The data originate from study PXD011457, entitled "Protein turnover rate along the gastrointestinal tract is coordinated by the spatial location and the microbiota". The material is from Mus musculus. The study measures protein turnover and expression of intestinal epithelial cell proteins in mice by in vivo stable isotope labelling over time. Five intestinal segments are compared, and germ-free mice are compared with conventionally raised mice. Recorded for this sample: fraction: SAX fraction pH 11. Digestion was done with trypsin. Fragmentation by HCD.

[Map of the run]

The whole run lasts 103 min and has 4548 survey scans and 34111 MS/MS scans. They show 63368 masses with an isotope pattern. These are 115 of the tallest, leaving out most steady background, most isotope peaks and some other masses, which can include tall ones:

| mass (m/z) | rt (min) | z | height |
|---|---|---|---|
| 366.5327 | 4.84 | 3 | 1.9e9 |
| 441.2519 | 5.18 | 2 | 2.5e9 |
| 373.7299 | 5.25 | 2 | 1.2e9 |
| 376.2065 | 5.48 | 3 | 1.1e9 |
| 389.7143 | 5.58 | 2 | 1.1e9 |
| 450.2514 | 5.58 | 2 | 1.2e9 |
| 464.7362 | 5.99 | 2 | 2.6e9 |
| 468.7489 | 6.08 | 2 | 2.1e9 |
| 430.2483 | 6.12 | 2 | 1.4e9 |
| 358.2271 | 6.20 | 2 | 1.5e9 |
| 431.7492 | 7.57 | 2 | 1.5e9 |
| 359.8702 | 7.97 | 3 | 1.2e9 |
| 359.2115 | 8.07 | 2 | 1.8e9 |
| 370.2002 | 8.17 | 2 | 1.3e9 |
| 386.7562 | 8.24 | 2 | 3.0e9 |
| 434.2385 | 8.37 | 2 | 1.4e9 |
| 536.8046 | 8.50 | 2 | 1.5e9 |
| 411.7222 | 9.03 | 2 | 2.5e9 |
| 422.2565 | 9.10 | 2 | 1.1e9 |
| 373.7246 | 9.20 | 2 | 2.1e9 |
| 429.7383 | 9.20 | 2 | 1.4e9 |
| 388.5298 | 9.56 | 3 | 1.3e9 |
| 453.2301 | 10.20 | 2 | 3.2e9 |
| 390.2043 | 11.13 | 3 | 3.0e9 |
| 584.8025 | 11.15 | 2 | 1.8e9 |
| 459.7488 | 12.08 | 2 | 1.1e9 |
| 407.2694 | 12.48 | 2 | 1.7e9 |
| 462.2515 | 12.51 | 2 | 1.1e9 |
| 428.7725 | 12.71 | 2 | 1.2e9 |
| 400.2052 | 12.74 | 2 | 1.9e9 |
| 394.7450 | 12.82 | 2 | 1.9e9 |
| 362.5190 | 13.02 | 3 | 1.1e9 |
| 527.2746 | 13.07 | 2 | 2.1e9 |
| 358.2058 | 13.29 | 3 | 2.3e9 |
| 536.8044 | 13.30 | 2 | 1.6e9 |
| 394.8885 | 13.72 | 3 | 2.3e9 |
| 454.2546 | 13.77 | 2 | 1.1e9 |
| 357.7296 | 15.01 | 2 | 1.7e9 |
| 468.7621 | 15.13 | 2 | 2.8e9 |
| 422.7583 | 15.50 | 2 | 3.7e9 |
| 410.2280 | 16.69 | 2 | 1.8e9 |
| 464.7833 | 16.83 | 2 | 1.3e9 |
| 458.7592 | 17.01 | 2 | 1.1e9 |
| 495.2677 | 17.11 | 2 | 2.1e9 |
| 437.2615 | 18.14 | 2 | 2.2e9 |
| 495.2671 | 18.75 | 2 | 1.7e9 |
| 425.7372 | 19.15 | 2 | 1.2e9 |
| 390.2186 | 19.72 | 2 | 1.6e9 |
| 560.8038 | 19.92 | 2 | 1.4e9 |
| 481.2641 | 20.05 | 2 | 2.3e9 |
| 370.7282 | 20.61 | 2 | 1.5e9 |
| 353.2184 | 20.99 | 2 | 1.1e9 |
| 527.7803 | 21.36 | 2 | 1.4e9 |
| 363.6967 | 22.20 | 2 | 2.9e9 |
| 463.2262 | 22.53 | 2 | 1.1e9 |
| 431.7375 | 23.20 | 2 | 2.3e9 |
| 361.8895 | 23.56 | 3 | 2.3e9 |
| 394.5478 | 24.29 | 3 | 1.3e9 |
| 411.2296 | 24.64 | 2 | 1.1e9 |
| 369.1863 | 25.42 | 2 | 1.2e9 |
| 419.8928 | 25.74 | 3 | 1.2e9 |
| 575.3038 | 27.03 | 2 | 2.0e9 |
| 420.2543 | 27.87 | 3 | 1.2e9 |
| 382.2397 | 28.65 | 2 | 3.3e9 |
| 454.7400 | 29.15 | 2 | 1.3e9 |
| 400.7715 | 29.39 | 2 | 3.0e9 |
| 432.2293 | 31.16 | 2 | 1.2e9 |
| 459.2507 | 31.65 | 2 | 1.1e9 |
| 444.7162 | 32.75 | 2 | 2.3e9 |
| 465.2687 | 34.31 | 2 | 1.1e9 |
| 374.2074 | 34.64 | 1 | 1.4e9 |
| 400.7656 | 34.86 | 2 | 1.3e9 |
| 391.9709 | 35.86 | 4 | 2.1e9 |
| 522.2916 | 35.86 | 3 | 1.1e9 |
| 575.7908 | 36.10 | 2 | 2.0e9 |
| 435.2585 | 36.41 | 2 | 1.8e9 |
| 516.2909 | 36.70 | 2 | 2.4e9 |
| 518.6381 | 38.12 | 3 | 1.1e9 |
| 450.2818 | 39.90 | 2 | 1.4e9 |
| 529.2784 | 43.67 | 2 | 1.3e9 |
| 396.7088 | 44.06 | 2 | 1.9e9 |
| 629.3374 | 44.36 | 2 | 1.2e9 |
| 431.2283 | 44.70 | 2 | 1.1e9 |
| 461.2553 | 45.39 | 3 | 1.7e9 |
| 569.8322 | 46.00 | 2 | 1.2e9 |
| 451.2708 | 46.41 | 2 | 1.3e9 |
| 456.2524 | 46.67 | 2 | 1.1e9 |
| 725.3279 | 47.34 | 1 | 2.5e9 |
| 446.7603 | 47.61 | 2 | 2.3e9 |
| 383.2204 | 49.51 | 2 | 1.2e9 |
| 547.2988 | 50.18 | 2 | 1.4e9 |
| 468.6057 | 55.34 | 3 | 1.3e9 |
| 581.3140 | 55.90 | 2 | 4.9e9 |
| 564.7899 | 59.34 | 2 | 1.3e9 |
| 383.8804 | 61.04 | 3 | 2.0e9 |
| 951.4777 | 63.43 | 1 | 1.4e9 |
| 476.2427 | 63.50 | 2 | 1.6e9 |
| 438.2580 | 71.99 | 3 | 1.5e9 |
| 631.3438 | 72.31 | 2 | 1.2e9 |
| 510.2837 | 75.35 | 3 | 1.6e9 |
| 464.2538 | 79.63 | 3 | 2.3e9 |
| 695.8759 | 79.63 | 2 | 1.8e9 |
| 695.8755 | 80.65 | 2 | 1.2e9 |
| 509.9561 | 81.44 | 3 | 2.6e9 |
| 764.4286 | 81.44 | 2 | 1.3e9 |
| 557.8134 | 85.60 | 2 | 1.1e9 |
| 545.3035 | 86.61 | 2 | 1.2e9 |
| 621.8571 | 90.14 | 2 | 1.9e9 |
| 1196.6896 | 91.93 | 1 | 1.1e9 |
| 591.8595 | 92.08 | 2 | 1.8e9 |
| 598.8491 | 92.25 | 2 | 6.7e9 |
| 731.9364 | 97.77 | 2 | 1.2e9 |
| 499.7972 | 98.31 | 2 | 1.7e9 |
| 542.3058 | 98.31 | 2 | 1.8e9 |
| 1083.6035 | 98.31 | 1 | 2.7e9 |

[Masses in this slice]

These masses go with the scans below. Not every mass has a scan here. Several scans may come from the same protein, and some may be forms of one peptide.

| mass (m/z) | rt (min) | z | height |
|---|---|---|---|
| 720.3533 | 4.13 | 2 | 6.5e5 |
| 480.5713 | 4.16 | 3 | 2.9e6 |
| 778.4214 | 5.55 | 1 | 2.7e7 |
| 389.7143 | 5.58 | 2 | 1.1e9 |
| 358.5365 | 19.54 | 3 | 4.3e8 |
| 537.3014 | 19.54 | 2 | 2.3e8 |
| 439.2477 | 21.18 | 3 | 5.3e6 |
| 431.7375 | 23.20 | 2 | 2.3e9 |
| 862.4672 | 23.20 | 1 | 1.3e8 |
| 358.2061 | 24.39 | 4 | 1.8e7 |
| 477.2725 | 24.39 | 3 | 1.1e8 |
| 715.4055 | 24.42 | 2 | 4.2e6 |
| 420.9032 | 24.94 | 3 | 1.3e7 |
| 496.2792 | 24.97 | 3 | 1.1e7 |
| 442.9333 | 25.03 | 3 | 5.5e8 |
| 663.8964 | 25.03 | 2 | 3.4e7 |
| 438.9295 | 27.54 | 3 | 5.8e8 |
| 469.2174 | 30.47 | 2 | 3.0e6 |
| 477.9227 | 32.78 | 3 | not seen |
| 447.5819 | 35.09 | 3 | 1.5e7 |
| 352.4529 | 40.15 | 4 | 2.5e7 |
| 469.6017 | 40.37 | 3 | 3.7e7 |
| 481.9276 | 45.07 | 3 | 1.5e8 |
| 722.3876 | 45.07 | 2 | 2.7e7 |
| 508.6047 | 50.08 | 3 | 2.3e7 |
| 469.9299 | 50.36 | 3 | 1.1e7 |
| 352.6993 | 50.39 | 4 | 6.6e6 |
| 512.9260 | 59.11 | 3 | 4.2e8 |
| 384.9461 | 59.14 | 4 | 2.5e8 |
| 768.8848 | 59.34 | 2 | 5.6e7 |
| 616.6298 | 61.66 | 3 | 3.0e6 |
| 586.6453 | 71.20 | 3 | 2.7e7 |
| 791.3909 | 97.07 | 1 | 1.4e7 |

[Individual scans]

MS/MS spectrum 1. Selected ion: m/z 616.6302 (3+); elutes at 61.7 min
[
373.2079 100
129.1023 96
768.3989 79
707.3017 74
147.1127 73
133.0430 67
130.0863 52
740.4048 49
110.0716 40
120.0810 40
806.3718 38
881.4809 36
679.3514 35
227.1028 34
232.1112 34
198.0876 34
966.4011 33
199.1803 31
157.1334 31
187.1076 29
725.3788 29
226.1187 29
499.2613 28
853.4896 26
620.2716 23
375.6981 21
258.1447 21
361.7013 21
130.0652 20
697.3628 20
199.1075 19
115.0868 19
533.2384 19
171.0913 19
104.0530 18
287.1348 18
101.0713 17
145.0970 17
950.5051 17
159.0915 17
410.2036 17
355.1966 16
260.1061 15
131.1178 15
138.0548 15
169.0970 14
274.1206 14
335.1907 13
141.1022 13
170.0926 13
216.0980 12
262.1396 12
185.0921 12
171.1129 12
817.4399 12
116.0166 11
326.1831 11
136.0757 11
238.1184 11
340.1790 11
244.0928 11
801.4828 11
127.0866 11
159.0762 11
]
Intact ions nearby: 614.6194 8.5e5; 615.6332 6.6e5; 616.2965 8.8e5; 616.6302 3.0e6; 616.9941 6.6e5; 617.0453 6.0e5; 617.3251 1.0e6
Best hit: DRGLGPTALC(cam)VSSC(cam)PEK as its M+1 isotope
Confidence in the match: confident, 99%
Protein: Choline transporter-like protein 3 (Slc44a3, Q921V7)
Assigned peaks: y1-H2O = 129.1023, y1-NH3 = 130.0863, Imm-C(cam) = 133.0430, y1 = 147.1127, internal GL = 171.1129, y3^2+ = 187.1076, internal PT = 199.1075, internal PE = 227.1028, internal C(cam)V-CO = 232.1112, y2-H2O = 258.1447, internal C(cam)V = 260.1061, internal LC(cam) = 274.1206, b7-H2O^2+ = 340.1790, y3-H2O = 355.1966, y3 = 373.2079, b8-H2O^2+ = 375.6981, b5 = 499.2613, y4 = 533.2384, y5 = 620.2716, b7-H2O = 679.3514, b7 = 697.3628, y6 = 707.3017, a8 = 740.4048, b8 = 768.3989, y7 = 806.3718, a9 = 853.4896, b9 = 881.4809, y8 = 966.4011

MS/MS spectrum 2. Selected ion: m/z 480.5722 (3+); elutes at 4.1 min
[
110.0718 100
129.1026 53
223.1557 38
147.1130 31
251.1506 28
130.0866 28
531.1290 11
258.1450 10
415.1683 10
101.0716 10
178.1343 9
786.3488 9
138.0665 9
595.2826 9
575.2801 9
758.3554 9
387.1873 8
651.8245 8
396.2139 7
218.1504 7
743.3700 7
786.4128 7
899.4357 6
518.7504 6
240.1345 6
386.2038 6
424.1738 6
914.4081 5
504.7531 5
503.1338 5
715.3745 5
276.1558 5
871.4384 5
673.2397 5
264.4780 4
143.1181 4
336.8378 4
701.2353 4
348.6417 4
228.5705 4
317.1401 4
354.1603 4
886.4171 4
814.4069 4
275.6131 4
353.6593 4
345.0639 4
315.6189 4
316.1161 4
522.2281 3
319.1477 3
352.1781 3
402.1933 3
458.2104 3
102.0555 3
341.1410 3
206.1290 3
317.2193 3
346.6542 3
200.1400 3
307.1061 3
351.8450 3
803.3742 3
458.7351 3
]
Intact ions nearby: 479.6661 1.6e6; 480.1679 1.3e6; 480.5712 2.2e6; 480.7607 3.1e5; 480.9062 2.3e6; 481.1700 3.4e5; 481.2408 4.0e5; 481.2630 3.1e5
Best hit: HLSSSSRGSHQEK
Confidence in the match: confident, 99%
Protein: Protein FAM76A (Fam76a, Q922G2)
Assigned peaks: Imm-Q = 101.0716, Imm-E = 102.0555, Imm-H = 110.0718, y1-H2O = 129.1026, y1-NH3 = 130.0866, y1 = 147.1130, a2 = 223.1557, b2 = 251.1506, y2-H2O = 258.1450, y2 = 276.1558, y3-H2O = 386.2038, y3-NH3 = 387.1873, b10^2+ = 518.7504, y11^2+ = 595.2826, y12^2+ = 651.8245, a9 = 871.4384, b9 = 899.4357

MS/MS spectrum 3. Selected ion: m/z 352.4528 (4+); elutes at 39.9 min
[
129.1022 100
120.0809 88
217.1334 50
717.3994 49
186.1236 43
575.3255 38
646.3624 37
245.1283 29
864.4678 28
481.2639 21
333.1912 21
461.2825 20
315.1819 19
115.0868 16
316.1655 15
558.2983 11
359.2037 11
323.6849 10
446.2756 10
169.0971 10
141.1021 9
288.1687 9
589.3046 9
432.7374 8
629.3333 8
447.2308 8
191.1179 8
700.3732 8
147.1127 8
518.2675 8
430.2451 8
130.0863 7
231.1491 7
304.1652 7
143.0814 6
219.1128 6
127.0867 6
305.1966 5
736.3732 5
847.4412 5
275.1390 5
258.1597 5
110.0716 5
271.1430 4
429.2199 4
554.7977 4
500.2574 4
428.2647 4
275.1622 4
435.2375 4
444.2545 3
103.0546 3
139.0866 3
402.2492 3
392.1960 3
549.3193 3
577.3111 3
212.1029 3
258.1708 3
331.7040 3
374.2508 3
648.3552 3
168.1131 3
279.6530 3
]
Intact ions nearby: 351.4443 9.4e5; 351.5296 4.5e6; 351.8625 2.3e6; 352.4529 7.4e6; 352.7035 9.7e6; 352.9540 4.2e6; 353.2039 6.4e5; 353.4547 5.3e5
Best hit: IGKFPFAANSRAK
Confidence in the match: confident, 99%
Protein: Dihydrolipoyl dehydrogenase, mitochondrial (Dld, O08749)
Assigned peaks: internal AA-CO = 115.0868, Imm-F = 120.0809, y1-H2O = 129.1022, y1-NH3 = 130.0863, b3-H2O^2+ = 141.1021, internal AA = 143.0814, y1 = 147.1127, internal GK = 186.1236, internal FA-CO = 191.1179, internal FP-CO = 217.1334, internal FA = 219.1128, internal FP = 245.1283, y5-NH3^2+ = 279.6530, y5^2+ = 288.1687, internal PFA = 316.1655, y6^2+ = 323.6849, internal GKF = 333.1912, y7^2+ = 359.2037, y3 = 374.2508, internal FPF = 392.1960, b4-H2O = 428.2647, internal ANSR = 429.2199, internal GKFP = 430.2451, y8^2+ = 432.7374, y4-NH3 = 444.2545, b4 = 446.2756, y4 = 461.2825, y9^2+ = 481.2639, y10^2+ = 554.7977, y5-NH3 = 558.2983, y5 = 575.3255, y6-NH3 = 629.3333, y6 = 646.3624, y7-NH3 = 700.3732, y7 = 717.3994, y8-NH3 = 847.4412, y8 = 864.4678

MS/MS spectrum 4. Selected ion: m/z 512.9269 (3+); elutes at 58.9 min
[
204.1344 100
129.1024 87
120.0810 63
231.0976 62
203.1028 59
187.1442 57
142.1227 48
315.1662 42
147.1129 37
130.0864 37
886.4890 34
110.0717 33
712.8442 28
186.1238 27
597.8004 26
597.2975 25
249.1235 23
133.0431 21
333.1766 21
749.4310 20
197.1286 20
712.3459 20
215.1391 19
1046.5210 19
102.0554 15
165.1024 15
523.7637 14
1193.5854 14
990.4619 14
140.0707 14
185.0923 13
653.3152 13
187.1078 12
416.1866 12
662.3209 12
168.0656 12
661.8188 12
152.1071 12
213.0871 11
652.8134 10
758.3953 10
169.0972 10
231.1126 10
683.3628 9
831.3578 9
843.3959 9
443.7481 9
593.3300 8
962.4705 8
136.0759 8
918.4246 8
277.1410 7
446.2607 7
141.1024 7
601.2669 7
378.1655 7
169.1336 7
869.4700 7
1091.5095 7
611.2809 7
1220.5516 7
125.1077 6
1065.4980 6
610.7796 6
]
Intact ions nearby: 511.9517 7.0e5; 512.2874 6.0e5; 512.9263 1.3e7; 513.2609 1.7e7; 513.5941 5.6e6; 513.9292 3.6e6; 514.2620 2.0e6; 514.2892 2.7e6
Best hit: ITEFC(cam)HRFLEGK
Confidence in the match: confident, 99%
Protein: Protein disulfide-isomerase (P4hb, P09103)
Assigned peaks: Imm-E = 102.0554, Imm-H = 110.0717, Imm-F = 120.0810, y1-H2O = 129.1024, y1-NH3 = 130.0864, Imm-C(cam) = 133.0431, y1 = 147.1129, y2-H2O = 186.1238, y2-NH3 = 187.1078, a2 = 187.1442, b2-H2O = 197.1286, internal TE-CO = 203.1028, y2 = 204.1344, internal TE-H2O = 213.0871, b2 = 215.1391, internal TE = 231.0976, y3-H2O = 315.1662, y3 = 333.1766, internal TEF = 378.1655, y7^2+ = 443.7481, y4 = 446.2607, y8^2+ = 523.7637, y5 = 593.3300, y9^2+ = 597.2975, y9^2+ 13C = 597.8004, internal FC(cam)HR = 601.2669, y10-H2O^2+ = 652.8134, y10-H2O^2+ 13C = 653.3152, y10^2+ = 661.8188, y10^2+ 13C = 662.3209, y11^2+ = 712.3459, y11^2+ 13C = 712.8442, y6 = 749.4310, y7-NH3 = 869.4700, y7 = 886.4890, y8 = 1046.5210, b8 = 1091.5095, y9 = 1193.5854

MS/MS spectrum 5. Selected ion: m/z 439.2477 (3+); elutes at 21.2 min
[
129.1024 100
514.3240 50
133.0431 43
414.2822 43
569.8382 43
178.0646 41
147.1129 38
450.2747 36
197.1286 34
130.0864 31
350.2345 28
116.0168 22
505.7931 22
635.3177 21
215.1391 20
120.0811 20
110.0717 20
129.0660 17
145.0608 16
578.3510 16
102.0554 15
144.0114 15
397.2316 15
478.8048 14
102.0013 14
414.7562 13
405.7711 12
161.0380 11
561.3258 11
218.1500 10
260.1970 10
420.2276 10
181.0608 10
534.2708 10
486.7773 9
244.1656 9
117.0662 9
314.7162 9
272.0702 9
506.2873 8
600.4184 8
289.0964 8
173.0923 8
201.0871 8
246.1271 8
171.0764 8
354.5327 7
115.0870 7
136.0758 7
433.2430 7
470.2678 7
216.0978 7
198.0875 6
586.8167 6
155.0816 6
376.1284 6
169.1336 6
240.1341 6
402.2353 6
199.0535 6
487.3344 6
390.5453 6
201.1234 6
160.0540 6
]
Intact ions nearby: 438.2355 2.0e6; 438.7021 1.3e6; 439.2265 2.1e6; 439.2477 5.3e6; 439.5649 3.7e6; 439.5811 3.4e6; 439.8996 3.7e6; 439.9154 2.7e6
Best hit: C(cam)QAEARLLRAK
Confidence in the match: confident, 99%
Protein: ATP-dependent RNA helicase homolog DQX1 (Dqx1, Q924H9)
Assigned peaks: Imm-E = 102.0554, y1-H2O = 129.1024, y1-NH3 = 130.0864, a1 = 133.0431, y1 = 147.1129, y2-NH3 = 201.1234, y2 = 218.1500, b2-NH3 = 272.0702, b2 = 289.0964, y7-NH3^2+ = 405.7711, y7^2+ = 414.2822, precursor-H2O^3+ = 433.2430, y8^2+ = 478.8048, y4 = 487.3344, y9^2+ = 514.3240, y10-NH3^2+ = 569.8382, y10^2+ = 578.3510, y5 = 600.4184

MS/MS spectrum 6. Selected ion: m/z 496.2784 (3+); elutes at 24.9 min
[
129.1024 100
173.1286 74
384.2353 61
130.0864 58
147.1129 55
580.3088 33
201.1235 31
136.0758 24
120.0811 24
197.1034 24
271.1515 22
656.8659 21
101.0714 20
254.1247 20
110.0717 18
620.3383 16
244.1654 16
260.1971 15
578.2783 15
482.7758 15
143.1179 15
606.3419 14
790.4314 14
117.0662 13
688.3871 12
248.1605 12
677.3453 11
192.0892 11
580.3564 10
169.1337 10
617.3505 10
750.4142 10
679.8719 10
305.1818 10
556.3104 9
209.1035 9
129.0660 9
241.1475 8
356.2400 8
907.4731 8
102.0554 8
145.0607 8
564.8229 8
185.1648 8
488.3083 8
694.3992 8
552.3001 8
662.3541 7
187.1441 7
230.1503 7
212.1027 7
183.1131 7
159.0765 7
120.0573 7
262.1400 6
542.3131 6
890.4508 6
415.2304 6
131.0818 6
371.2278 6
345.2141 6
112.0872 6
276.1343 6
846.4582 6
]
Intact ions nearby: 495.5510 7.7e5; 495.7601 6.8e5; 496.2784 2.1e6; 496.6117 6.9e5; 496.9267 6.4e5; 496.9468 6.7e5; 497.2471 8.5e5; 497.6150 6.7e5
Best hit: (cam)-GRIPVNNRFQTK
Confidence in the match: likely, 70%
Protein: Dihydrolipoyl dehydrogenase, mitochondrial (Dld, O08749), if the peptide is right
Assigned peaks: Imm-Q = 101.0714, Imm-R-NH3 = 112.0872, Imm-F = 120.0811, y1-H2O = 129.1024, y1-NH3 = 130.0864, y1 = 147.1129, y2-H2O = 230.1503, b4^2+ = 241.1475, y2 = 248.1605, b2-NH3 = 254.1247, b2 = 271.1515, a3 = 356.2400, b3 = 384.2353, b8^2+ = 482.7758, y9^2+ = 552.3001, b9^2+ = 556.3104, b5 = 580.3564, b10^2+ = 620.3383, b6 = 694.3992, b7-H2O = 790.4314, y7-NH3 = 890.4508, y7 = 907.4731

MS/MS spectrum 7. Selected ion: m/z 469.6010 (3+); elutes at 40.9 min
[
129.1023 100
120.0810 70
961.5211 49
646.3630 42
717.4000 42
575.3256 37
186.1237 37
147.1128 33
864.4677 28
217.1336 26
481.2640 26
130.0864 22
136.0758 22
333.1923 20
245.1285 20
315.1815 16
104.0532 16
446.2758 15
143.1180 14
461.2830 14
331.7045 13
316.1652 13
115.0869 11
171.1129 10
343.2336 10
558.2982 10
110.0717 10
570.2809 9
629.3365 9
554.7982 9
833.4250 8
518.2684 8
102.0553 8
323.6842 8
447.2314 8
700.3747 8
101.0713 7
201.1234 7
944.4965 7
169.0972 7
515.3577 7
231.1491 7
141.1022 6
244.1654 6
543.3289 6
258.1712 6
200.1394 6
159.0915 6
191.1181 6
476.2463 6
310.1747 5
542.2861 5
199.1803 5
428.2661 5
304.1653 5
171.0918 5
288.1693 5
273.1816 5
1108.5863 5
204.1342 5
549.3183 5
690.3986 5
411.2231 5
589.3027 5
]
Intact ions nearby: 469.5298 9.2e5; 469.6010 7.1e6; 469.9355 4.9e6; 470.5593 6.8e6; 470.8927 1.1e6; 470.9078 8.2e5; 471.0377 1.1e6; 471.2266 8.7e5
Same neutral mass as scan 3, at another charge. Shared peaks include that scan's y5, y5^2+, y6, y6^2+, y7, y8, y9^2+ and y10^2+.
Best hit: IGKFPFAANSRAK
Confidence in the match: confident, 99%
Protein: Dihydrolipoyl dehydrogenase, mitochondrial (Dld, O08749)
Assigned peaks: Imm-F = 120.0810, y1-H2O = 129.1023, y1-NH3 = 130.0864, b3-H2O^2+ = 141.1022, a2 = 143.1180, y1 = 147.1128, b2 = 171.1129, internal GK = 186.1237, y2-H2O = 200.1394, y2-NH3 = 201.1234, internal FP-CO = 217.1336, internal FP = 245.1285, y5^2+ = 288.1693, internal PFA = 316.1652, y6^2+ = 323.6842, internal GKF = 333.1923, b4-H2O = 428.2661, b4 = 446.2758, y4 = 461.2830, y9^2+ = 481.2640, b5 = 543.3289, y10^2+ = 554.7982, y5-NH3 = 558.2982, y5 = 575.3256, y6-NH3 = 629.3365, y6 = 646.3630, b6 = 690.3986, y7-NH3 = 700.3747, y7 = 717.4000, y8 = 864.4677, y9-NH3 = 944.4965, y9 = 961.5211, y10 = 1108.5863

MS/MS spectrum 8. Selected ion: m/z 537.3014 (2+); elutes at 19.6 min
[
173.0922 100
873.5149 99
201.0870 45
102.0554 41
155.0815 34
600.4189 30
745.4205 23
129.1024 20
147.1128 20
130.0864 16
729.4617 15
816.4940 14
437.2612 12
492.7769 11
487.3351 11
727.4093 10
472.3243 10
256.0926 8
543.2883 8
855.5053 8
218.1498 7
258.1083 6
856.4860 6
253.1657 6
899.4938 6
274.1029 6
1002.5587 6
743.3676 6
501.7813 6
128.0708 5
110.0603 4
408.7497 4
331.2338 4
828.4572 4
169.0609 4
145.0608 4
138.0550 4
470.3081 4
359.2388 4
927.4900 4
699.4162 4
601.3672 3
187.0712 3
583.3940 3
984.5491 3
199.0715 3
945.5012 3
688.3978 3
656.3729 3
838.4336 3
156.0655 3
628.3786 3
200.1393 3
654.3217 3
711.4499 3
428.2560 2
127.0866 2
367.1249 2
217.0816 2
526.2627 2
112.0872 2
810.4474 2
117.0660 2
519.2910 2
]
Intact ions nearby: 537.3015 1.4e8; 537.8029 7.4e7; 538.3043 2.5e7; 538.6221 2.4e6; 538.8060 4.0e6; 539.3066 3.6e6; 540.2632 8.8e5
Best hit: AEGSEIRLAK
Confidence in the match: confident, 99%
Protein: Protein disulfide-isomerase (P4hb, P09103)
Assigned peaks: Imm-E = 102.0554, Imm-R-NH3 = 112.0872, internal GS-CO = 117.0660, y1-H2O = 129.1024, y1-NH3 = 130.0864, internal GS = 145.0608, y1 = 147.1128, internal EG-H2O = 169.0609, a2 = 173.0922, internal EG = 187.0712, internal SE-H2O = 199.0715, y2-H2O = 200.1393, b2 = 201.0870, internal SE = 217.0816, y2 = 218.1498, internal EGS-H2O = 256.0926, b3 = 258.1083, internal EGS = 274.1029, y3 = 331.2338, y7^2+ = 408.7497, y8-H2O^2+ = 428.2560, y8^2+ = 437.2612, y4-NH3 = 470.3081, y4 = 487.3351, y9-H2O^2+ = 492.7769, y9^2+ = 501.7813, y5-NH3 = 583.3940, y5 = 600.4189, y6-H2O = 711.4499, y6 = 729.4617, b7 = 743.3676, y7 = 816.4940, b8-H2O = 838.4336, y8-H2O = 855.5053, y8-NH3 = 856.4860, y8 = 873.5149, a9 = 899.4938, b9 = 927.4900, y9-H2O = 984.5491, y9 = 1002.5587

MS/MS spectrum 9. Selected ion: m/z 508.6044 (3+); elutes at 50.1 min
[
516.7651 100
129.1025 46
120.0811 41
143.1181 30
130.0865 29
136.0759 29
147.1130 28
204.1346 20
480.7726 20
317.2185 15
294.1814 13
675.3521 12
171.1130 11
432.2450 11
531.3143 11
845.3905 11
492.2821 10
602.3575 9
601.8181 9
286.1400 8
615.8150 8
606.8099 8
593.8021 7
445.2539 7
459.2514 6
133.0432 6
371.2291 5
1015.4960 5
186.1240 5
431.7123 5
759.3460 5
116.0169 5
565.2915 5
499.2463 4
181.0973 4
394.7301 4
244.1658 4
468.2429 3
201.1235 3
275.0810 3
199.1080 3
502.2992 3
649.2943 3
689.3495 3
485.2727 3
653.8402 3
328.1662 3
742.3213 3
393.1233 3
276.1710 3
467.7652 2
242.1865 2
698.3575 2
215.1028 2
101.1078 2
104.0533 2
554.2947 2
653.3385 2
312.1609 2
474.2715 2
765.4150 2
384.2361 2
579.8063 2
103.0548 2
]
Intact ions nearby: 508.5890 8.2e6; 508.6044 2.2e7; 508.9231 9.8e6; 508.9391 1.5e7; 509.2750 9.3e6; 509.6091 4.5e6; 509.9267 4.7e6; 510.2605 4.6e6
Best hit: GIGRFTREDPTFK
Confidence in the match: confident, 99%
Protein: Elongation factor G, mitochondrial (Gfm1, Q8K0D5)
Assigned peaks: Imm-K = 101.1078, Imm-F = 120.0811, y1-H2O = 129.1025, y1-NH3 = 130.0865, a2 = 143.1181, y1 = 147.1130, b2 = 171.1130, internal PT-H2O = 181.0973, internal PT = 199.1080, y2-H2O = 276.1710, y2 = 294.1814, b4 = 384.2361, b7^2+ = 394.7301, b8^2+ = 459.2514, y4-H2O = 474.2715, y4 = 492.2821, b9^2+ = 516.7651, b10^2+ = 565.2915, b11-H2O^2+ = 606.8099, b11^2+ = 615.8150, b12^2+ = 689.3495, b9-NH3 = 1015.4960
Likely also present: KLENC(cam)NYAVDLGK/3 at m/z 508.59, with y2 = 204.1346, b2 = 242.1865, y3 = 317.2185, b3 = 371.2291, y4 = 432.2450, b4 = 485.2727, y5 = 531.3143, b6 = 759.3460, y7 = 765.4150

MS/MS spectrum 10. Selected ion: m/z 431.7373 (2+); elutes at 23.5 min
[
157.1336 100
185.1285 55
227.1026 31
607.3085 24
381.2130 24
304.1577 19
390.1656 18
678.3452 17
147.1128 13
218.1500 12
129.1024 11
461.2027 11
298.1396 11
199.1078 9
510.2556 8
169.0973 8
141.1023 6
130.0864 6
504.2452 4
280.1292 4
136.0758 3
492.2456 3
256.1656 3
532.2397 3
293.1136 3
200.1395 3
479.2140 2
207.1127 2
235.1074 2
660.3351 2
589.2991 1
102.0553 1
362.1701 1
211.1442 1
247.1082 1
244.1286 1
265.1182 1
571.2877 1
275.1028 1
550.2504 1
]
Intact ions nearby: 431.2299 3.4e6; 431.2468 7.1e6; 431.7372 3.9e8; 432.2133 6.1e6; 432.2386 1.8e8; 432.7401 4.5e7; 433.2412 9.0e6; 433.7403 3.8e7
Best hit: ALAPEYAK
Confidence in the match: confident, 99%
Protein: Protein disulfide-isomerase (P4hb, P09103)
Assigned peaks: Imm-E = 102.0553, y1-H2O = 129.1024, y1-NH3 = 130.0864, Imm-Y = 136.0758, internal AP-CO = 141.1023, y1 = 147.1128, a2 = 157.1336, internal AP = 169.0973, b2 = 185.1285, internal PE-CO = 199.1078, y2-H2O = 200.1395, internal YA-CO = 207.1127, y2 = 218.1500, internal PE = 227.1026, internal YA = 235.1074, b3 = 256.1656, internal EY-CO = 265.1182, internal EY-H2O = 275.1028, internal APE-H2O = 280.1292, internal EY = 293.1136, internal APE = 298.1396, y5^2+ = 304.1577, y3 = 381.2130, internal PEY = 390.1656, internal APEY = 461.2027, y4-H2O = 492.2456, y4 = 510.2556, y5-H2O = 589.2991, y5 = 607.3085, y6-H2O = 660.3351, y6 = 678.3452

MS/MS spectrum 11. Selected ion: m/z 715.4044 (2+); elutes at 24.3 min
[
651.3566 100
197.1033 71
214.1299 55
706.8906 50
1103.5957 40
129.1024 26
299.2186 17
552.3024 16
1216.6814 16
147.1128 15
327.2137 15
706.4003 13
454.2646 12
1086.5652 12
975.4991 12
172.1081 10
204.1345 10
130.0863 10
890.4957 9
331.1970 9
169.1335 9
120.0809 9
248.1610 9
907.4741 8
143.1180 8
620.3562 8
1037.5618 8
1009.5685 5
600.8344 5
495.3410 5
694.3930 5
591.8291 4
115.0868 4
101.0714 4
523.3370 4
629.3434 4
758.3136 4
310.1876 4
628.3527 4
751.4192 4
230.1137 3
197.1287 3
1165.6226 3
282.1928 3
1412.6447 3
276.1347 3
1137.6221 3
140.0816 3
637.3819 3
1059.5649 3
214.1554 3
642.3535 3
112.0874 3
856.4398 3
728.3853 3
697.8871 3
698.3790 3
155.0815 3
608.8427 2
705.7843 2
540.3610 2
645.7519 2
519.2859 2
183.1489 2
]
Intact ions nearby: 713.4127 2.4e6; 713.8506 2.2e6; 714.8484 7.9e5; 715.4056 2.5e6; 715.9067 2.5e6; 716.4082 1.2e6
Best hit: GRIPVNNRFQTK
Confidence in the match: confident, 99%
Protein: Dihydrolipoyl dehydrogenase, mitochondrial (Dld, O08749)
Assigned peaks: Imm-Q = 101.0714, Imm-R-NH3 = 112.0874, Imm-F = 120.0809, y1-H2O = 129.1024, y1-NH3 = 130.0863, y1 = 147.1128, internal PV-CO = 169.1335, b2-NH3 = 197.1033, internal PV = 197.1287, b2 = 214.1299, internal QT = 230.1137, y2 = 248.1610, internal FQ = 276.1347, a3 = 299.2186, b3-NH3 = 310.1876, b3 = 327.2137, b8^2+ = 454.2646, a5 = 495.3410, b9-NH3^2+ = 519.2859, b5 = 523.3370, y9^2+ = 552.3024, b10^2+ = 591.8291, y10^2+ = 608.8427, b6-NH3 = 620.3562, b6 = 637.3819, b11^2+ = 642.3535, precursor-H2O^2+ = 706.4003, precursor-NH3^2+ = 706.8906, internal PVNNRF = 728.3853, b7 = 751.4192, b8-NH3 = 890.4957, y7 = 907.4741, b9-NH3 = 1037.5618, y9-NH3 = 1086.5652, y9 = 1103.5957, b10-NH3 = 1165.6226, y10 = 1216.6814

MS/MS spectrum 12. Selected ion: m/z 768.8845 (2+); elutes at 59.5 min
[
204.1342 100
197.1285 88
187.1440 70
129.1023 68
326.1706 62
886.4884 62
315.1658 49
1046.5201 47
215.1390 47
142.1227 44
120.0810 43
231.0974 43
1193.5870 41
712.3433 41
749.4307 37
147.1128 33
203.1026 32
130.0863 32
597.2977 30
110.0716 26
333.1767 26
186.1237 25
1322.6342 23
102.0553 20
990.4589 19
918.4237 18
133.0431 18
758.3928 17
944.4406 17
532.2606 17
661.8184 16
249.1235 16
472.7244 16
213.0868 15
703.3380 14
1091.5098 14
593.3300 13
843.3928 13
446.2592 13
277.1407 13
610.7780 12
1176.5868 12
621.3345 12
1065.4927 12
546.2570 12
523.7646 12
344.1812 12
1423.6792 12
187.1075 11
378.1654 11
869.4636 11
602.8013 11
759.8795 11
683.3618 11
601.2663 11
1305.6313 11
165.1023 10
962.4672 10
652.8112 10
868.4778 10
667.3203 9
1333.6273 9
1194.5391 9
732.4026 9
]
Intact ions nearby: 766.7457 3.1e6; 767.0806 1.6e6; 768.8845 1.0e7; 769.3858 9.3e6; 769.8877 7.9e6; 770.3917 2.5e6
Same neutral mass as scan 4, in a different charge state. Shared peaks include scan 4's y6, y7, y8, y8^2+, y9, y9^2+, y10^2+ and y11^2+.
Best hit: ITEFC(cam)HRFLEGK
Confidence in the match: confident, 99%
Protein: Protein disulfide-isomerase (P4hb, P09103)
Assigned peaks: Imm-E = 102.0553, Imm-H = 110.0716, Imm-F = 120.0810, y1-H2O = 129.1023, y1-NH3 = 130.0863, Imm-C(cam) = 133.0431, y1 = 147.1128, y2-H2O = 186.1237, y2-NH3 = 187.1075, a2 = 187.1440, b2-H2O = 197.1285, internal TE-CO = 203.1026, y2 = 204.1342, internal TE-H2O = 213.0868, b2 = 215.1390, internal TE = 231.0974, y3-H2O = 315.1658, b3-H2O = 326.1706, y3 = 333.1767, b3 = 344.1812, internal TEF = 378.1654, y4 = 446.2592, b7^2+ = 472.7244, y8^2+ = 523.7646, b8^2+ = 546.2570, y5 = 593.3300, y9^2+ = 597.2977, internal FC(cam)HR = 601.2663, b9^2+ = 602.8013, y10-H2O^2+ = 652.8112, y10^2+ = 661.8184, b10^2+ = 667.3203, y11-H2O^2+ = 703.3380, y11^2+ = 712.3433, y6-NH3 = 732.4026, y6 = 749.4307, precursor-H2O^2+ = 759.8795, y7-H2O = 868.4778, y7-NH3 = 869.4636, y7 = 886.4884, b7 = 944.4406, y8 = 1046.5201, b8 = 1091.5098, y9 = 1193.5870, y10 = 1322.6342, b10 = 1333.6273, y11 = 1423.6792

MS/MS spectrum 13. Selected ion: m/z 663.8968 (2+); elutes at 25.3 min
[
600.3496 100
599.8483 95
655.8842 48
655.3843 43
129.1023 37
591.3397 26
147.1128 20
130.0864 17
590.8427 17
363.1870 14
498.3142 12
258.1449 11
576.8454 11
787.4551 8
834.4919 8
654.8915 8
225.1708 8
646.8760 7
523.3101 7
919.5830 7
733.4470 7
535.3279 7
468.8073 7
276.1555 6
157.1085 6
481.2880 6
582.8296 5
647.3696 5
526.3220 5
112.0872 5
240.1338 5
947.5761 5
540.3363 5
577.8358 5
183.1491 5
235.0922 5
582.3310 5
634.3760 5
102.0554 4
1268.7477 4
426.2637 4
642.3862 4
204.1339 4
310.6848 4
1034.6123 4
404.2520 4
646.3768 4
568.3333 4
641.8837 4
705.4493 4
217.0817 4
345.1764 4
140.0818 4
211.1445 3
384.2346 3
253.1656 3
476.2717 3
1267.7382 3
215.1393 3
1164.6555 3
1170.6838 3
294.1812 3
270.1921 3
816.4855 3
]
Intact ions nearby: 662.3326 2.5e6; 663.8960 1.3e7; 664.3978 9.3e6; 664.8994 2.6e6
Best hit: RLNRPLTLSEK
Confidence in the match: confident, 99%
Protein: Aconitate hydratase, mitochondrial (Aco2, Q99KI0)
Assigned peaks: Imm-E = 102.0554, Imm-R-NH3 = 112.0872, y1-H2O = 129.1023, y1-NH3 = 130.0864, y1 = 147.1128, b2-NH3 = 253.1656, y2-H2O = 258.1449, b2 = 270.1921, y2 = 276.1555, b5-NH3^2+ = 310.6848, y3-H2O = 345.1764, y3 = 363.1870, b3 = 384.2346, b7^2+ = 426.2637, y4 = 476.2717, internal LNRP = 481.2880, b4-NH3 = 523.3101, b9^2+ = 526.3220, b4 = 540.3363, y10-H2O^2+ = 576.8454, b10-NH3^2+ = 582.3310, b10-NH3^2+ 13C = 582.8296, b10^2+ = 590.8427, precursor-H2O^2+ = 654.8915, precursor-NH3^2+ = 655.3843, precursor-NH3^2+ 13C = 655.8842, b6-NH3 = 733.4470, y7 = 787.4551, b7-NH3 = 834.4919, b8-NH3 = 947.5761, b9-NH3 = 1034.6123, y10 = 1170.6838

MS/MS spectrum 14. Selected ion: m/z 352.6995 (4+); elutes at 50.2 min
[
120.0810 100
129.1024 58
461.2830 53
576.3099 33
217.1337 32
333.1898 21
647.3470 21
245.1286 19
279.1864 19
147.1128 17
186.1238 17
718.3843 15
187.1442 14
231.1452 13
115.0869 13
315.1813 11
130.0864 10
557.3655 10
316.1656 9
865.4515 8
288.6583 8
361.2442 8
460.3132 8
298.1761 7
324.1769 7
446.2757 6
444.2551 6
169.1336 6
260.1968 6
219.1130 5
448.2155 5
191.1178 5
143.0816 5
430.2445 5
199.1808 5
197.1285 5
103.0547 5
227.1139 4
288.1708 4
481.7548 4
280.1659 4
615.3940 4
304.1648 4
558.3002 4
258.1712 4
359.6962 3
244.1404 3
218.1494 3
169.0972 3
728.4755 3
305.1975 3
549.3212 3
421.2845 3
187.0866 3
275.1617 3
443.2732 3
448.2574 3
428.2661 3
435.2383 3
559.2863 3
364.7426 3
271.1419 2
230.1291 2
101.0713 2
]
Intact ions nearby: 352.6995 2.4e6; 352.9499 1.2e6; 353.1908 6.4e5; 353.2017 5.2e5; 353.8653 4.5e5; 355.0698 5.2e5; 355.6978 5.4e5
Relative to scan 3, the neutral mass is about 0.99 Da heavier. The peaks in common include scan 3's b4, y1 and y4. Shifted by that mass, divided by the ion's charge: that scan's y5 to 576.3099, y5^2+ to 288.6583, y6 to 647.3470, y6^2+ to 324.1769, y7 to 718.3843.
Best hit: IGKFPFAAN(deam)SRAK
Confidence in the match: confident, 99%
Protein: Dihydrolipoyl dehydrogenase, mitochondrial (Dld, O08749)
Assigned peaks: internal AA-CO = 115.0869, Imm-F = 120.0810, y1-H2O = 129.1024, y1-NH3 = 130.0864, internal AA = 143.0816, y1 = 147.1128, internal GK = 186.1238, internal FA-CO = 191.1178, internal FP-CO = 217.1337, y2 = 218.1494, internal FA = 219.1130, y4^2+ = 231.1452, internal SR = 244.1404, internal FP = 245.1286, y5^2+ = 288.6583, internal PFA = 316.1656, y6^2+ = 324.1769, internal GKF = 333.1898, y7^2+ = 359.6962, b4-H2O = 428.2661, internal GKFP = 430.2445, y4-H2O = 443.2732, y4-NH3 = 444.2551, b4 = 446.2757, y4 = 461.2830, y9^2+ = 481.7548, y5-H2O = 558.3002, y5-NH3 = 559.2863, y5 = 576.3099, y6 = 647.3470, y7 = 718.3843, y8 = 865.4515

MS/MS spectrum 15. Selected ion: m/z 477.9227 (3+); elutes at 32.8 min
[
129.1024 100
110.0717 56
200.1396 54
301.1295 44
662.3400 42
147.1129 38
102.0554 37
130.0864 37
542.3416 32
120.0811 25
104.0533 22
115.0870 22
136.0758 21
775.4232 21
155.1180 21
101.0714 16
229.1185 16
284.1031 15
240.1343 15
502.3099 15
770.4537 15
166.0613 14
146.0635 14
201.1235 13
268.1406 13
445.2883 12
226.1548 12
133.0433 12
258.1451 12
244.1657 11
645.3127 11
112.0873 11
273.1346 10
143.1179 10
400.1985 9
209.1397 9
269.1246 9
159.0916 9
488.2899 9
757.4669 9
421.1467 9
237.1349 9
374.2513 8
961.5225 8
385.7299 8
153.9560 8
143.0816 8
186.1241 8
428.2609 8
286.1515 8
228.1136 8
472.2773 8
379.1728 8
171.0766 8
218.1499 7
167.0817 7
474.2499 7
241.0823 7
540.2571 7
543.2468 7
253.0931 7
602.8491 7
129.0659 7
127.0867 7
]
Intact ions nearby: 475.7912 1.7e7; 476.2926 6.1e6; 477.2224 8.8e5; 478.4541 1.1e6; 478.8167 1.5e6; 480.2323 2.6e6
Best hit: YHVASVLC(cam)QRAK
Confidence in the match: confident, 99%
Protein: Aconitate hydratase, mitochondrial (Aco2, Q99KI0)
Assigned peaks: Imm-Q = 101.0714, Imm-H = 110.0717, Imm-R-NH3 = 112.0873, y1-H2O = 129.1024, y1-NH3 = 130.0864, Imm-C(cam) = 133.0433, Imm-Y = 136.0758, y1 = 147.1129, y2-H2O = 200.1396, y2-NH3 = 201.1235, y2 = 218.1499, internal VAS-H2O = 240.1343, internal VAS = 258.1451, a2 = 273.1346, b2 = 301.1295, y3 = 374.2513, b3 = 400.1985, y4 = 502.3099, b5-H2O = 540.2571, y5-NH3 = 645.3127, y5 = 662.3400, y6 = 775.4232, y8 = 961.5225

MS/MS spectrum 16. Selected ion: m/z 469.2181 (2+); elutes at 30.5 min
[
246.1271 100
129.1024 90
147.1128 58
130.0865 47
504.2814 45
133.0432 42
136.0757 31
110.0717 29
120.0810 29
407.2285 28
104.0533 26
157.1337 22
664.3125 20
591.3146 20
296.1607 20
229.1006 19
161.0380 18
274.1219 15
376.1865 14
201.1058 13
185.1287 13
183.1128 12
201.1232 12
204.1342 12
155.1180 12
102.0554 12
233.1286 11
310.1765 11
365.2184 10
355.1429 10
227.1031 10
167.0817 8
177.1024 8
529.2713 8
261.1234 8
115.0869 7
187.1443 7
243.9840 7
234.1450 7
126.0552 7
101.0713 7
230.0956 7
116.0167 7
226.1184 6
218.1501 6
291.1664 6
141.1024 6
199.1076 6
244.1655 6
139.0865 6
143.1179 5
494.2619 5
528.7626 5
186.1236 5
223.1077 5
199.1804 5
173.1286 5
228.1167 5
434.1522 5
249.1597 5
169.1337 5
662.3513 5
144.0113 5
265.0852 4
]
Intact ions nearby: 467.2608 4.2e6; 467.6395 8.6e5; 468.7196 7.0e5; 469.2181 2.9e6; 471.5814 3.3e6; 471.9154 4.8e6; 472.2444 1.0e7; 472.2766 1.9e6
Best hit: C(cam)IC(cam)PPYK
Confidence in the match: confident, 99%
Protein: Transmembrane protein 9B (Tmem9b, Q9JJR8)
Assigned peaks: y1-H2O = 129.1024, y1-NH3 = 130.0865, a1 = 133.0432, Imm-Y = 136.0757, y1 = 147.1128, a2 = 246.1271, b2 = 274.1219, y2 = 310.1765, internal C(cam)PP = 355.1429, y3 = 407.2285, b3 = 434.1522, y4 = 504.2814, y5 = 664.3125

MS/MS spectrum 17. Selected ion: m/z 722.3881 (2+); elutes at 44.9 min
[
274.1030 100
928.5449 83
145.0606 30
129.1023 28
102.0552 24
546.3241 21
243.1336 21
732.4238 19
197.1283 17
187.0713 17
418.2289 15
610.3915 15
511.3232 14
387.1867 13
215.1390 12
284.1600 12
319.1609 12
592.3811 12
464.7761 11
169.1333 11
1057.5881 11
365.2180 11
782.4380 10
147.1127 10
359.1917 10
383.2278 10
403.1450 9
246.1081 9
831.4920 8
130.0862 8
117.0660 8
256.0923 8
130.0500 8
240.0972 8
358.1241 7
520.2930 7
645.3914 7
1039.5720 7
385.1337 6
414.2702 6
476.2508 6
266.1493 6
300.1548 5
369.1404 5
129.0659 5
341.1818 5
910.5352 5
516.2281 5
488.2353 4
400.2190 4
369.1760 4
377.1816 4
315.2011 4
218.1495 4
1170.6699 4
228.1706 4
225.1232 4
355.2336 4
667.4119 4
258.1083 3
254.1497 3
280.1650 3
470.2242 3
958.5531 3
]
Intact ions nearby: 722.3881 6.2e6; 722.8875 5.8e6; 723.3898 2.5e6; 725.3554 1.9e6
Best hit: SGEIEPVSVKVGDK
Confidence in the match: confident, 99%
Protein: 10 kDa heat shock protein, mitochondrial (Hspe1, Q64433)
Assigned peaks: Imm-E = 102.0552, a2 = 117.0660, y1-H2O = 129.1023, y1-NH3 = 130.0862, b2 = 145.0606, y1 = 147.1127, internal PV-CO = 169.1333, internal GE = 187.0713, internal PV = 197.1283, internal EI-CO = 215.1390, internal EI-H2O = 225.1232, internal VK = 228.1706, internal EI = 243.1336, a3 = 246.1081, b3-H2O = 256.0923, internal PVS-H2O = 266.1493, b3 = 274.1030, internal PVS = 284.1600, internal GEI = 300.1548, internal SVK = 315.2011, y3 = 319.1609, a4 = 359.1917, b4-H2O = 369.1760, internal PVSV = 383.2278, b4 = 387.1867, y4-H2O = 400.2190, internal VSVK = 414.2702, y4 = 418.2289, y9^2+ = 464.7761, a5 = 488.2353, internal PVSVK = 511.3232, b5 = 516.2281, y10-H2O^2+ = 520.2930, y5 = 546.3241, internal PVSVKV = 610.3915, y6 = 645.3914, y7 = 732.4238, y8 = 831.4920, y9-H2O = 910.5352, y9 = 928.5449, y10-H2O = 1039.5720, y10 = 1057.5881, y11 = 1170.6699

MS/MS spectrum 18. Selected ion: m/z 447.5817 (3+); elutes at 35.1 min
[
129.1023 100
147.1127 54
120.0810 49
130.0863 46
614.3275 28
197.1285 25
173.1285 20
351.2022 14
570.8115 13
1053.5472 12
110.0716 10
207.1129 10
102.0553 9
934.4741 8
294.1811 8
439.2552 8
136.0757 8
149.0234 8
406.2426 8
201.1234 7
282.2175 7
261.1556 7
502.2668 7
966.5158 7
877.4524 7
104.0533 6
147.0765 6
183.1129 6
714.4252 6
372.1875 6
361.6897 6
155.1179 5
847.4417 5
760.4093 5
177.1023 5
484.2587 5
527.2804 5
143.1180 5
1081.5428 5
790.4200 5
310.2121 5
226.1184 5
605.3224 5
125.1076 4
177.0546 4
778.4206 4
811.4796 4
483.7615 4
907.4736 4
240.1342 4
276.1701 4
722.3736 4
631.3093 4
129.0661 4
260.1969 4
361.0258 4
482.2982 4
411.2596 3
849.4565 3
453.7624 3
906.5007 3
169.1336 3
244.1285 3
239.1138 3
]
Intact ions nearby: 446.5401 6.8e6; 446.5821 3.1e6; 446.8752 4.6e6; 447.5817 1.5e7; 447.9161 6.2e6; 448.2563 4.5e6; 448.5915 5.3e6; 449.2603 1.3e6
Best hit: LSSFKRAAEGFK
Confidence in the match: confident, 99%
Protein: Protein disulfide-isomerase (P4hb, P09103)
Assigned peaks: Imm-E = 102.0553, Imm-F = 120.0810, y1-H2O = 129.1023, y1-NH3 = 130.0863, y1 = 147.1127, a2 = 173.1285, b2-H2O = 183.1129, b2 = 201.1234, y2-H2O = 276.1701, y2 = 294.1811, y3 = 351.2022, y8^2+ = 453.7624, y10^2+ = 570.8115, y11-H2O^2+ = 605.3224, y11^2+ = 614.3275, y7-H2O = 760.4093, y7 = 778.4206

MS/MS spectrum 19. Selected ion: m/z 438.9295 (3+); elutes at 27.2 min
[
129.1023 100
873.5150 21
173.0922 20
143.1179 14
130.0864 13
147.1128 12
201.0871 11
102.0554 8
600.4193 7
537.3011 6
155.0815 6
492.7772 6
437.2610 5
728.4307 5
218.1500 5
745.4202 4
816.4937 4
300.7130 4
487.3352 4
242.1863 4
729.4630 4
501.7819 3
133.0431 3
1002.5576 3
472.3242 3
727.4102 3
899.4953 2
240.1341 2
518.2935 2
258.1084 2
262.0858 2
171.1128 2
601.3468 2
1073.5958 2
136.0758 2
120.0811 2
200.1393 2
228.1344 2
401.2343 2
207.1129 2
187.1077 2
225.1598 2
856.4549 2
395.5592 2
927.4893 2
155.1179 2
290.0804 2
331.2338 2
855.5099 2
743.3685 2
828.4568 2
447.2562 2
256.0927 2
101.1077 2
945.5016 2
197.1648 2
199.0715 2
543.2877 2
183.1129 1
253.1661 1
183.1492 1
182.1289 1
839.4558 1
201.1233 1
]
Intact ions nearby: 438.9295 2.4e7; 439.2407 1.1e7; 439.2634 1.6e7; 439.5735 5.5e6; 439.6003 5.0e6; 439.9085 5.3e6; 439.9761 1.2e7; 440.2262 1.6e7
Compared with scan 8, this peptide measures about 241.18 Da heavier. The peaks in common include that scan's y4, y5, y6, y7, y8, y8^2+, y9 and y9^2+.
Best hit: LKAEGSEIRLAK
Confidence in the match: confident, 99%
Protein: Protein disulfide-isomerase (P4hb, P09103)
Assigned peaks: Imm-K = 101.1077, Imm-E = 102.0554, y1-H2O = 129.1023, y1-NH3 = 130.0864, y1 = 147.1128, y2-H2O = 200.1393, y2-NH3 = 201.1233, y2 = 218.1500, b2-NH3 = 225.1598, b2 = 242.1863, internal AEG = 258.1084, y5^2+ = 300.7130, y3 = 331.2338, y11^3+ = 401.2343, y8^2+ = 437.2610, y4 = 487.3352, b9^2+ = 492.7772, y9^2+ = 501.7819, y10^2+ = 537.3011, y5 = 600.4193, y11^2+ = 601.3468, y6 = 729.4630, y7 = 816.4937, y8-H2O = 855.5099, y8 = 873.5150, y9 = 1002.5576, y10 = 1073.5958

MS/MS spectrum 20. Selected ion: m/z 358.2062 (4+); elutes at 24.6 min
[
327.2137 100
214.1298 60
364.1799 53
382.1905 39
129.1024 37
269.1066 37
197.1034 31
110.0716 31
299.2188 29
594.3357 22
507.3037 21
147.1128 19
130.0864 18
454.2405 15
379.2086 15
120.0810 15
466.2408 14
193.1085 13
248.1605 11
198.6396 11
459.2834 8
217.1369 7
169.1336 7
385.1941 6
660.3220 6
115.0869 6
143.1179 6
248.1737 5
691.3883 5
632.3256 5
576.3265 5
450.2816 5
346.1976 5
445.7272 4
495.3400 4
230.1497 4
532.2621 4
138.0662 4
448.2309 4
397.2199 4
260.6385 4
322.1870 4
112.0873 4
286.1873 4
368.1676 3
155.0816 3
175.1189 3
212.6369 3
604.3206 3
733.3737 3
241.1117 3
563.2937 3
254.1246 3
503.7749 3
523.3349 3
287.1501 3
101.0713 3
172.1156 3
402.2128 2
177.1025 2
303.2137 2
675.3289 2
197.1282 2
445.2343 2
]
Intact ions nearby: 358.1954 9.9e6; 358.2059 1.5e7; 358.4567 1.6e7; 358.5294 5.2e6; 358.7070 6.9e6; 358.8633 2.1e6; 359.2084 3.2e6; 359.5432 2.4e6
Same neutral mass as scan 11, in a different charge state and at about the same time. Shared peaks include that scan's b2, b3, b5, y1 and y2.
Best hit: GRIPVNNRFQTK
Confidence in the match: confident, 99%
Protein: Dihydrolipoyl dehydrogenase, mitochondrial (Dld, O08749)
Assigned peaks: Imm-Q = 101.0713, Imm-R-NH3 = 112.0873, Imm-F = 120.0810, y1-H2O = 129.1024, y1-NH3 = 130.0864, y1 = 147.1128, internal PV-CO = 169.1336, b2-NH3 = 197.1034, internal PV = 197.1282, b4^2+ = 212.6369, b2 = 214.1298, y2-H2O = 230.1497, y2 = 248.1605, a3 = 299.2188, b3 = 327.2137, internal NNR = 385.1941, y6^2+ = 397.2199, y7-H2O^2+ = 445.2343, y7-NH3^2+ = 445.7272, y7^2+ = 454.2405, a5 = 495.3400, y8^2+ = 503.7749, b5 = 523.3349, internal NNRF = 532.2621
Likely also present: HMLPSGFRK/3 at m/z 358.20, with b2 = 269.1066, y2 = 303.2137, b3 = 382.1905, y3 = 450.2816, y4 = 507.3037, y5 = 594.3357, y6 = 691.3883

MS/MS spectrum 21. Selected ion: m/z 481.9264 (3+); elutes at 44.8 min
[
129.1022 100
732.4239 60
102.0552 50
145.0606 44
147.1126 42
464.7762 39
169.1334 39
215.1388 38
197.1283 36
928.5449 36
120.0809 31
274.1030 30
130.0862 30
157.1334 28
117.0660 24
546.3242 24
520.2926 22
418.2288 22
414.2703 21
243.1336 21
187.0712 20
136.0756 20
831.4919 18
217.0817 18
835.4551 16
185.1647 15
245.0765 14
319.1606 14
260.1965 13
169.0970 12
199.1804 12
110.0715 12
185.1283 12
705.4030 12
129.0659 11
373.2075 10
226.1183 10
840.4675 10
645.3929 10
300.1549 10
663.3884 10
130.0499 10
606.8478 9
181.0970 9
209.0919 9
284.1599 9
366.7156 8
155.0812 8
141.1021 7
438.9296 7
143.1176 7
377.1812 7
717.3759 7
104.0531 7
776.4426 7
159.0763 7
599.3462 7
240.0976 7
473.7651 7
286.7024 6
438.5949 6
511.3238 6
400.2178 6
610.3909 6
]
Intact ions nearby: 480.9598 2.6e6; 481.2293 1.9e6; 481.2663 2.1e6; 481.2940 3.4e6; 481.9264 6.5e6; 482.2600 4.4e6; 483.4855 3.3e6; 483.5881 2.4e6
Same neutral mass as scan 17, at another charge and at about the same time. Shared peaks include that scan's y3, y4, y5, y6, y7, y8, y9 and y9^2+.
Best hit: SGEIEPVSVKVGDK
Confidence in the match: confident, 99%
Protein: 10 kDa heat shock protein, mitochondrial (Hspe1, Q64433)
Assigned peaks: Imm-E = 102.0552, a2 = 117.0660, y1-H2O = 129.1022, y1-NH3 = 130.0862, b2 = 145.0606, y1 = 147.1126, b3 = 274.1030, internal PVS = 284.1599, internal GEI = 300.1549, y3 = 319.1606, y7^2+ = 366.7156, y4-H2O = 400.2178, internal VSVK = 414.2703, y4 = 418.2288, y9^2+ = 464.7762, internal PVSVK = 511.3238, y10-H2O^2+ = 520.2926, y5 = 546.3242, internal PVSVKV = 610.3909, y6 = 645.3929, y7 = 732.4239, y8 = 831.4919, y9 = 928.5449

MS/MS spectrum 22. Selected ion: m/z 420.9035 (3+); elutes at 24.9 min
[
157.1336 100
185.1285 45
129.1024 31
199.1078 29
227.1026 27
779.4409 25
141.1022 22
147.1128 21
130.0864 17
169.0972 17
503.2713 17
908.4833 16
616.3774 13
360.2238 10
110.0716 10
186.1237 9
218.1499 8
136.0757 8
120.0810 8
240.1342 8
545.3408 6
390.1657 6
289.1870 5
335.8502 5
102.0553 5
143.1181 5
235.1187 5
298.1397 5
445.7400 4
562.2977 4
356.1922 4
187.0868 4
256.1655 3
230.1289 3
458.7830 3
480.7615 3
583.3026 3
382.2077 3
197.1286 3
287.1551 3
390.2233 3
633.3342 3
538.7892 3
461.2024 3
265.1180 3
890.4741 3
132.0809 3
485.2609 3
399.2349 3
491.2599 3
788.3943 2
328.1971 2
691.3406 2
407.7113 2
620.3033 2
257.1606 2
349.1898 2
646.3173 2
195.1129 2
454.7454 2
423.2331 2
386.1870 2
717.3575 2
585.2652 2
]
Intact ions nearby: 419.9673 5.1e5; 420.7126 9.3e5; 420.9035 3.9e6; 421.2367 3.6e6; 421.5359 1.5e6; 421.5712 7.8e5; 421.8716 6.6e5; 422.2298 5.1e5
Compared with scan 10, this peptide measures about 398.23 Da heavier. Recurring here: scan 10's b2, b3, y1 and y2. Moved by the same mass, divided by the ion's charge: scan 10's y3 to 779.4409 (y7 here), y4 to 908.4833 (y8 here), y5^2+ to 503.2713 (y9^2+ here).
Best hit: ALAPEYAK(cam)AAAK
Confidence in the match: probable, 90%
Protein: Protein disulfide-isomerase (P4hb, P09103)
Assigned peaks: Imm-E = 102.0553, y1-H2O = 129.1024, y1-NH3 = 130.0864, Imm-Y = 136.0757, internal AP-CO = 141.1022, y1 = 147.1128, a2 = 157.1336, internal AP = 169.0972, b2 = 185.1285, internal PE-CO = 199.1078, y2 = 218.1499, internal PE = 227.1026, b3 = 256.1655, internal AK(cam) = 257.1606, y3 = 289.1870, internal APE = 298.1397, internal AK(cam)A = 328.1971, y9^3+ = 335.8502, y4 = 360.2238, internal PEY = 390.1657, y7^2+ = 390.2233, internal AK(cam)AA = 399.2349, y8-H2O^2+ = 445.7400, y8^2+ = 454.7454, internal APEY = 461.2024, internal YAK(cam)A = 491.2599, y9^2+ = 503.2713, y10^2+ = 538.7892, y5 = 545.3408, y6 = 616.3774, internal PEYAK(cam) = 646.3173, internal PEYAK(cam)A = 717.3575, y7 = 779.4409, y8-H2O = 890.4741, y8 = 908.4833

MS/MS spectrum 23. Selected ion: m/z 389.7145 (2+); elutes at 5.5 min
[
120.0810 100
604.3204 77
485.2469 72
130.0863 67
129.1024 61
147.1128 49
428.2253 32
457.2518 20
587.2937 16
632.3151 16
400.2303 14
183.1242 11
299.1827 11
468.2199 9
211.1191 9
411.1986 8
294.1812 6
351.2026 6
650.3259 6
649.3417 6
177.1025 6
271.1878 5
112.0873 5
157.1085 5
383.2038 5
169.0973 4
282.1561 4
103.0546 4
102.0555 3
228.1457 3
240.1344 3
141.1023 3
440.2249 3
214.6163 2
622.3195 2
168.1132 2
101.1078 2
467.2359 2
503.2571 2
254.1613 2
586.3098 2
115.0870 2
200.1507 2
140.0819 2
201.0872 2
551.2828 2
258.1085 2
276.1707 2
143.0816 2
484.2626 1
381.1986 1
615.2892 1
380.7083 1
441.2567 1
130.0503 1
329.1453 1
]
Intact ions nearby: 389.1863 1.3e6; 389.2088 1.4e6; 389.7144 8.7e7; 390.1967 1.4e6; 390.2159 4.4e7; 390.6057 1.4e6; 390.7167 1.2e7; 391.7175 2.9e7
Against scan 18, this peptide measures about 562.31 Da lighter. Shared peaks include that scan's y1, y2 and y3.
Best hit: RAAEGFK
Confidence in the match: confident, 99%
Protein: Protein disulfide-isomerase (P4hb, P09103)
Assigned peaks: Imm-K = 101.1078, Imm-E = 102.0555, Imm-R-NH3 = 112.0873, internal AA-CO = 115.0870, Imm-F = 120.0810, y1-H2O = 129.1024, y1-NH3 = 130.0863, internal AA = 143.0816, y1 = 147.1128, a2 = 200.1507, internal AE = 201.0872, b2-NH3 = 211.1191, b4^2+ = 214.6163, b2 = 228.1457, internal AEG = 258.1085, a3 = 271.1878, y2-H2O = 276.1707, b3-NH3 = 282.1561, y2 = 294.1812, b3 = 299.1827, internal AAEG = 329.1453, y3 = 351.2026, precursor-H2O^2+ = 380.7083, precursor-NH3^2+ = 381.1986, a4 = 400.2303, b4-NH3 = 411.1986, b4 = 428.2253, a5 = 457.2518, b5-H2O = 467.2359, b5-NH3 = 468.2199, b5 = 485.2469, y5 = 551.2828, a6 = 604.3204, b6-NH3 = 615.2892, y6 = 622.3195, b6 = 632.3151

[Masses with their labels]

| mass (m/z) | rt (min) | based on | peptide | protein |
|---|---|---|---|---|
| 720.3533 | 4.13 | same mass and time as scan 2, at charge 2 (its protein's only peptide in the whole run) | HLSSSSRGSHQEK | Fam76a (rests on one peptide) |
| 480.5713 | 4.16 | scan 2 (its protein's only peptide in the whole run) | HLSSSSRGSHQEK | Fam76a (rests on one peptide) |
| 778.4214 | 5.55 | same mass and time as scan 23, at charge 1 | RAAEGFK | P4hb |
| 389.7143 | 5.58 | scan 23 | RAAEGFK | P4hb |
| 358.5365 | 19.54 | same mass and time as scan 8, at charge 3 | AEGSEIRLAK | P4hb |
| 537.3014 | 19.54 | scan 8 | AEGSEIRLAK | P4hb |
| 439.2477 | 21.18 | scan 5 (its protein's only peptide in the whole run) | C(cam)QAEARLLRAK | Dqx1 (rests on one peptide) |
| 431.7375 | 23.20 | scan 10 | ALAPEYAK | P4hb |
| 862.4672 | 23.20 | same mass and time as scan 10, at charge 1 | ALAPEYAK | P4hb |
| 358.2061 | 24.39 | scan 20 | GRIPVNNRFQTK | Dld |
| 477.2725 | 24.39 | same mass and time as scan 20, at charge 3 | GRIPVNNRFQTK | Dld |
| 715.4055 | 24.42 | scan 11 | GRIPVNNRFQTK | Dld |
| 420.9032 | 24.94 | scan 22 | ALAPEYAK(cam)AAAK | P4hb |
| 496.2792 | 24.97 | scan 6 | (cam)-GRIPVNNRFQTK (uncertain) | Dld, if the peptide is right |
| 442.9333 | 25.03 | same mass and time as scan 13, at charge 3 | RLNRPLTLSEK | Aco2 |
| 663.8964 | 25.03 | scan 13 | RLNRPLTLSEK | Aco2 |
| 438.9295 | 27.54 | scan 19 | LKAEGSEIRLAK | P4hb |
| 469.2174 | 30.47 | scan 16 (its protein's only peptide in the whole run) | C(cam)IC(cam)PPYK | Tmem9b (rests on one peptide) |
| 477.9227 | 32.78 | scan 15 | YHVASVLC(cam)QRAK | Aco2 |
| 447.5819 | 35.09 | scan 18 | LSSFKRAAEGFK | P4hb |
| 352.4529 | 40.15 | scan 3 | IGKFPFAANSRAK | Dld |
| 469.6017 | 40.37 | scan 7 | IGKFPFAANSRAK | Dld |
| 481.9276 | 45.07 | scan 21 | SGEIEPVSVKVGDK | Hspe1 |
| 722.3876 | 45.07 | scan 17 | SGEIEPVSVKVGDK | Hspe1 |
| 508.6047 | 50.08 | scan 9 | GIGRFTREDPTFK | Gfm1 |
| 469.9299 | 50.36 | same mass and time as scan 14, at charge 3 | IGKFPFAAN(deam)SRAK | Dld |
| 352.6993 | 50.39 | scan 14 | IGKFPFAAN(deam)SRAK | Dld |
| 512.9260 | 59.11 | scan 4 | ITEFC(cam)HRFLEGK | P4hb |
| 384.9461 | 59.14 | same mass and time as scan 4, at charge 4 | ITEFC(cam)HRFLEGK | P4hb |
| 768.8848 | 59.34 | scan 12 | ITEFC(cam)HRFLEGK | P4hb |
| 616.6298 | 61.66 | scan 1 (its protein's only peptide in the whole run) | DRGLGPTALC(cam)VSSC(cam)PEK as its M+1 isotope | Slc44a3 (rests on one peptide) |
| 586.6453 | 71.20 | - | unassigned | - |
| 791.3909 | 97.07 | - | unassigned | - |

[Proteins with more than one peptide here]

- Scans 3, 7, 11, 14 and 20: 2 peptides of Dihydrolipoyl dehydrogenase, mitochondrial (Dld, O08749). These scans cover residues 335-346 and 418-430 of its 509 residues. Scan 6 may belong here too.
- Scans 4, 8, 10, 12, 18, 19, 22 and 23: 7 peptides of Protein disulfide-isomerase (P4hb, P09103). These scans cover residues 60-83, 274-285 and 341-352 of its 509 residues.
- Scans 13 and 15: 2 peptides of Aconitate hydratase, mitochondrial (Aco2, Q99KI0). These scans cover residues 20-31 and 58-68 of its 780 residues.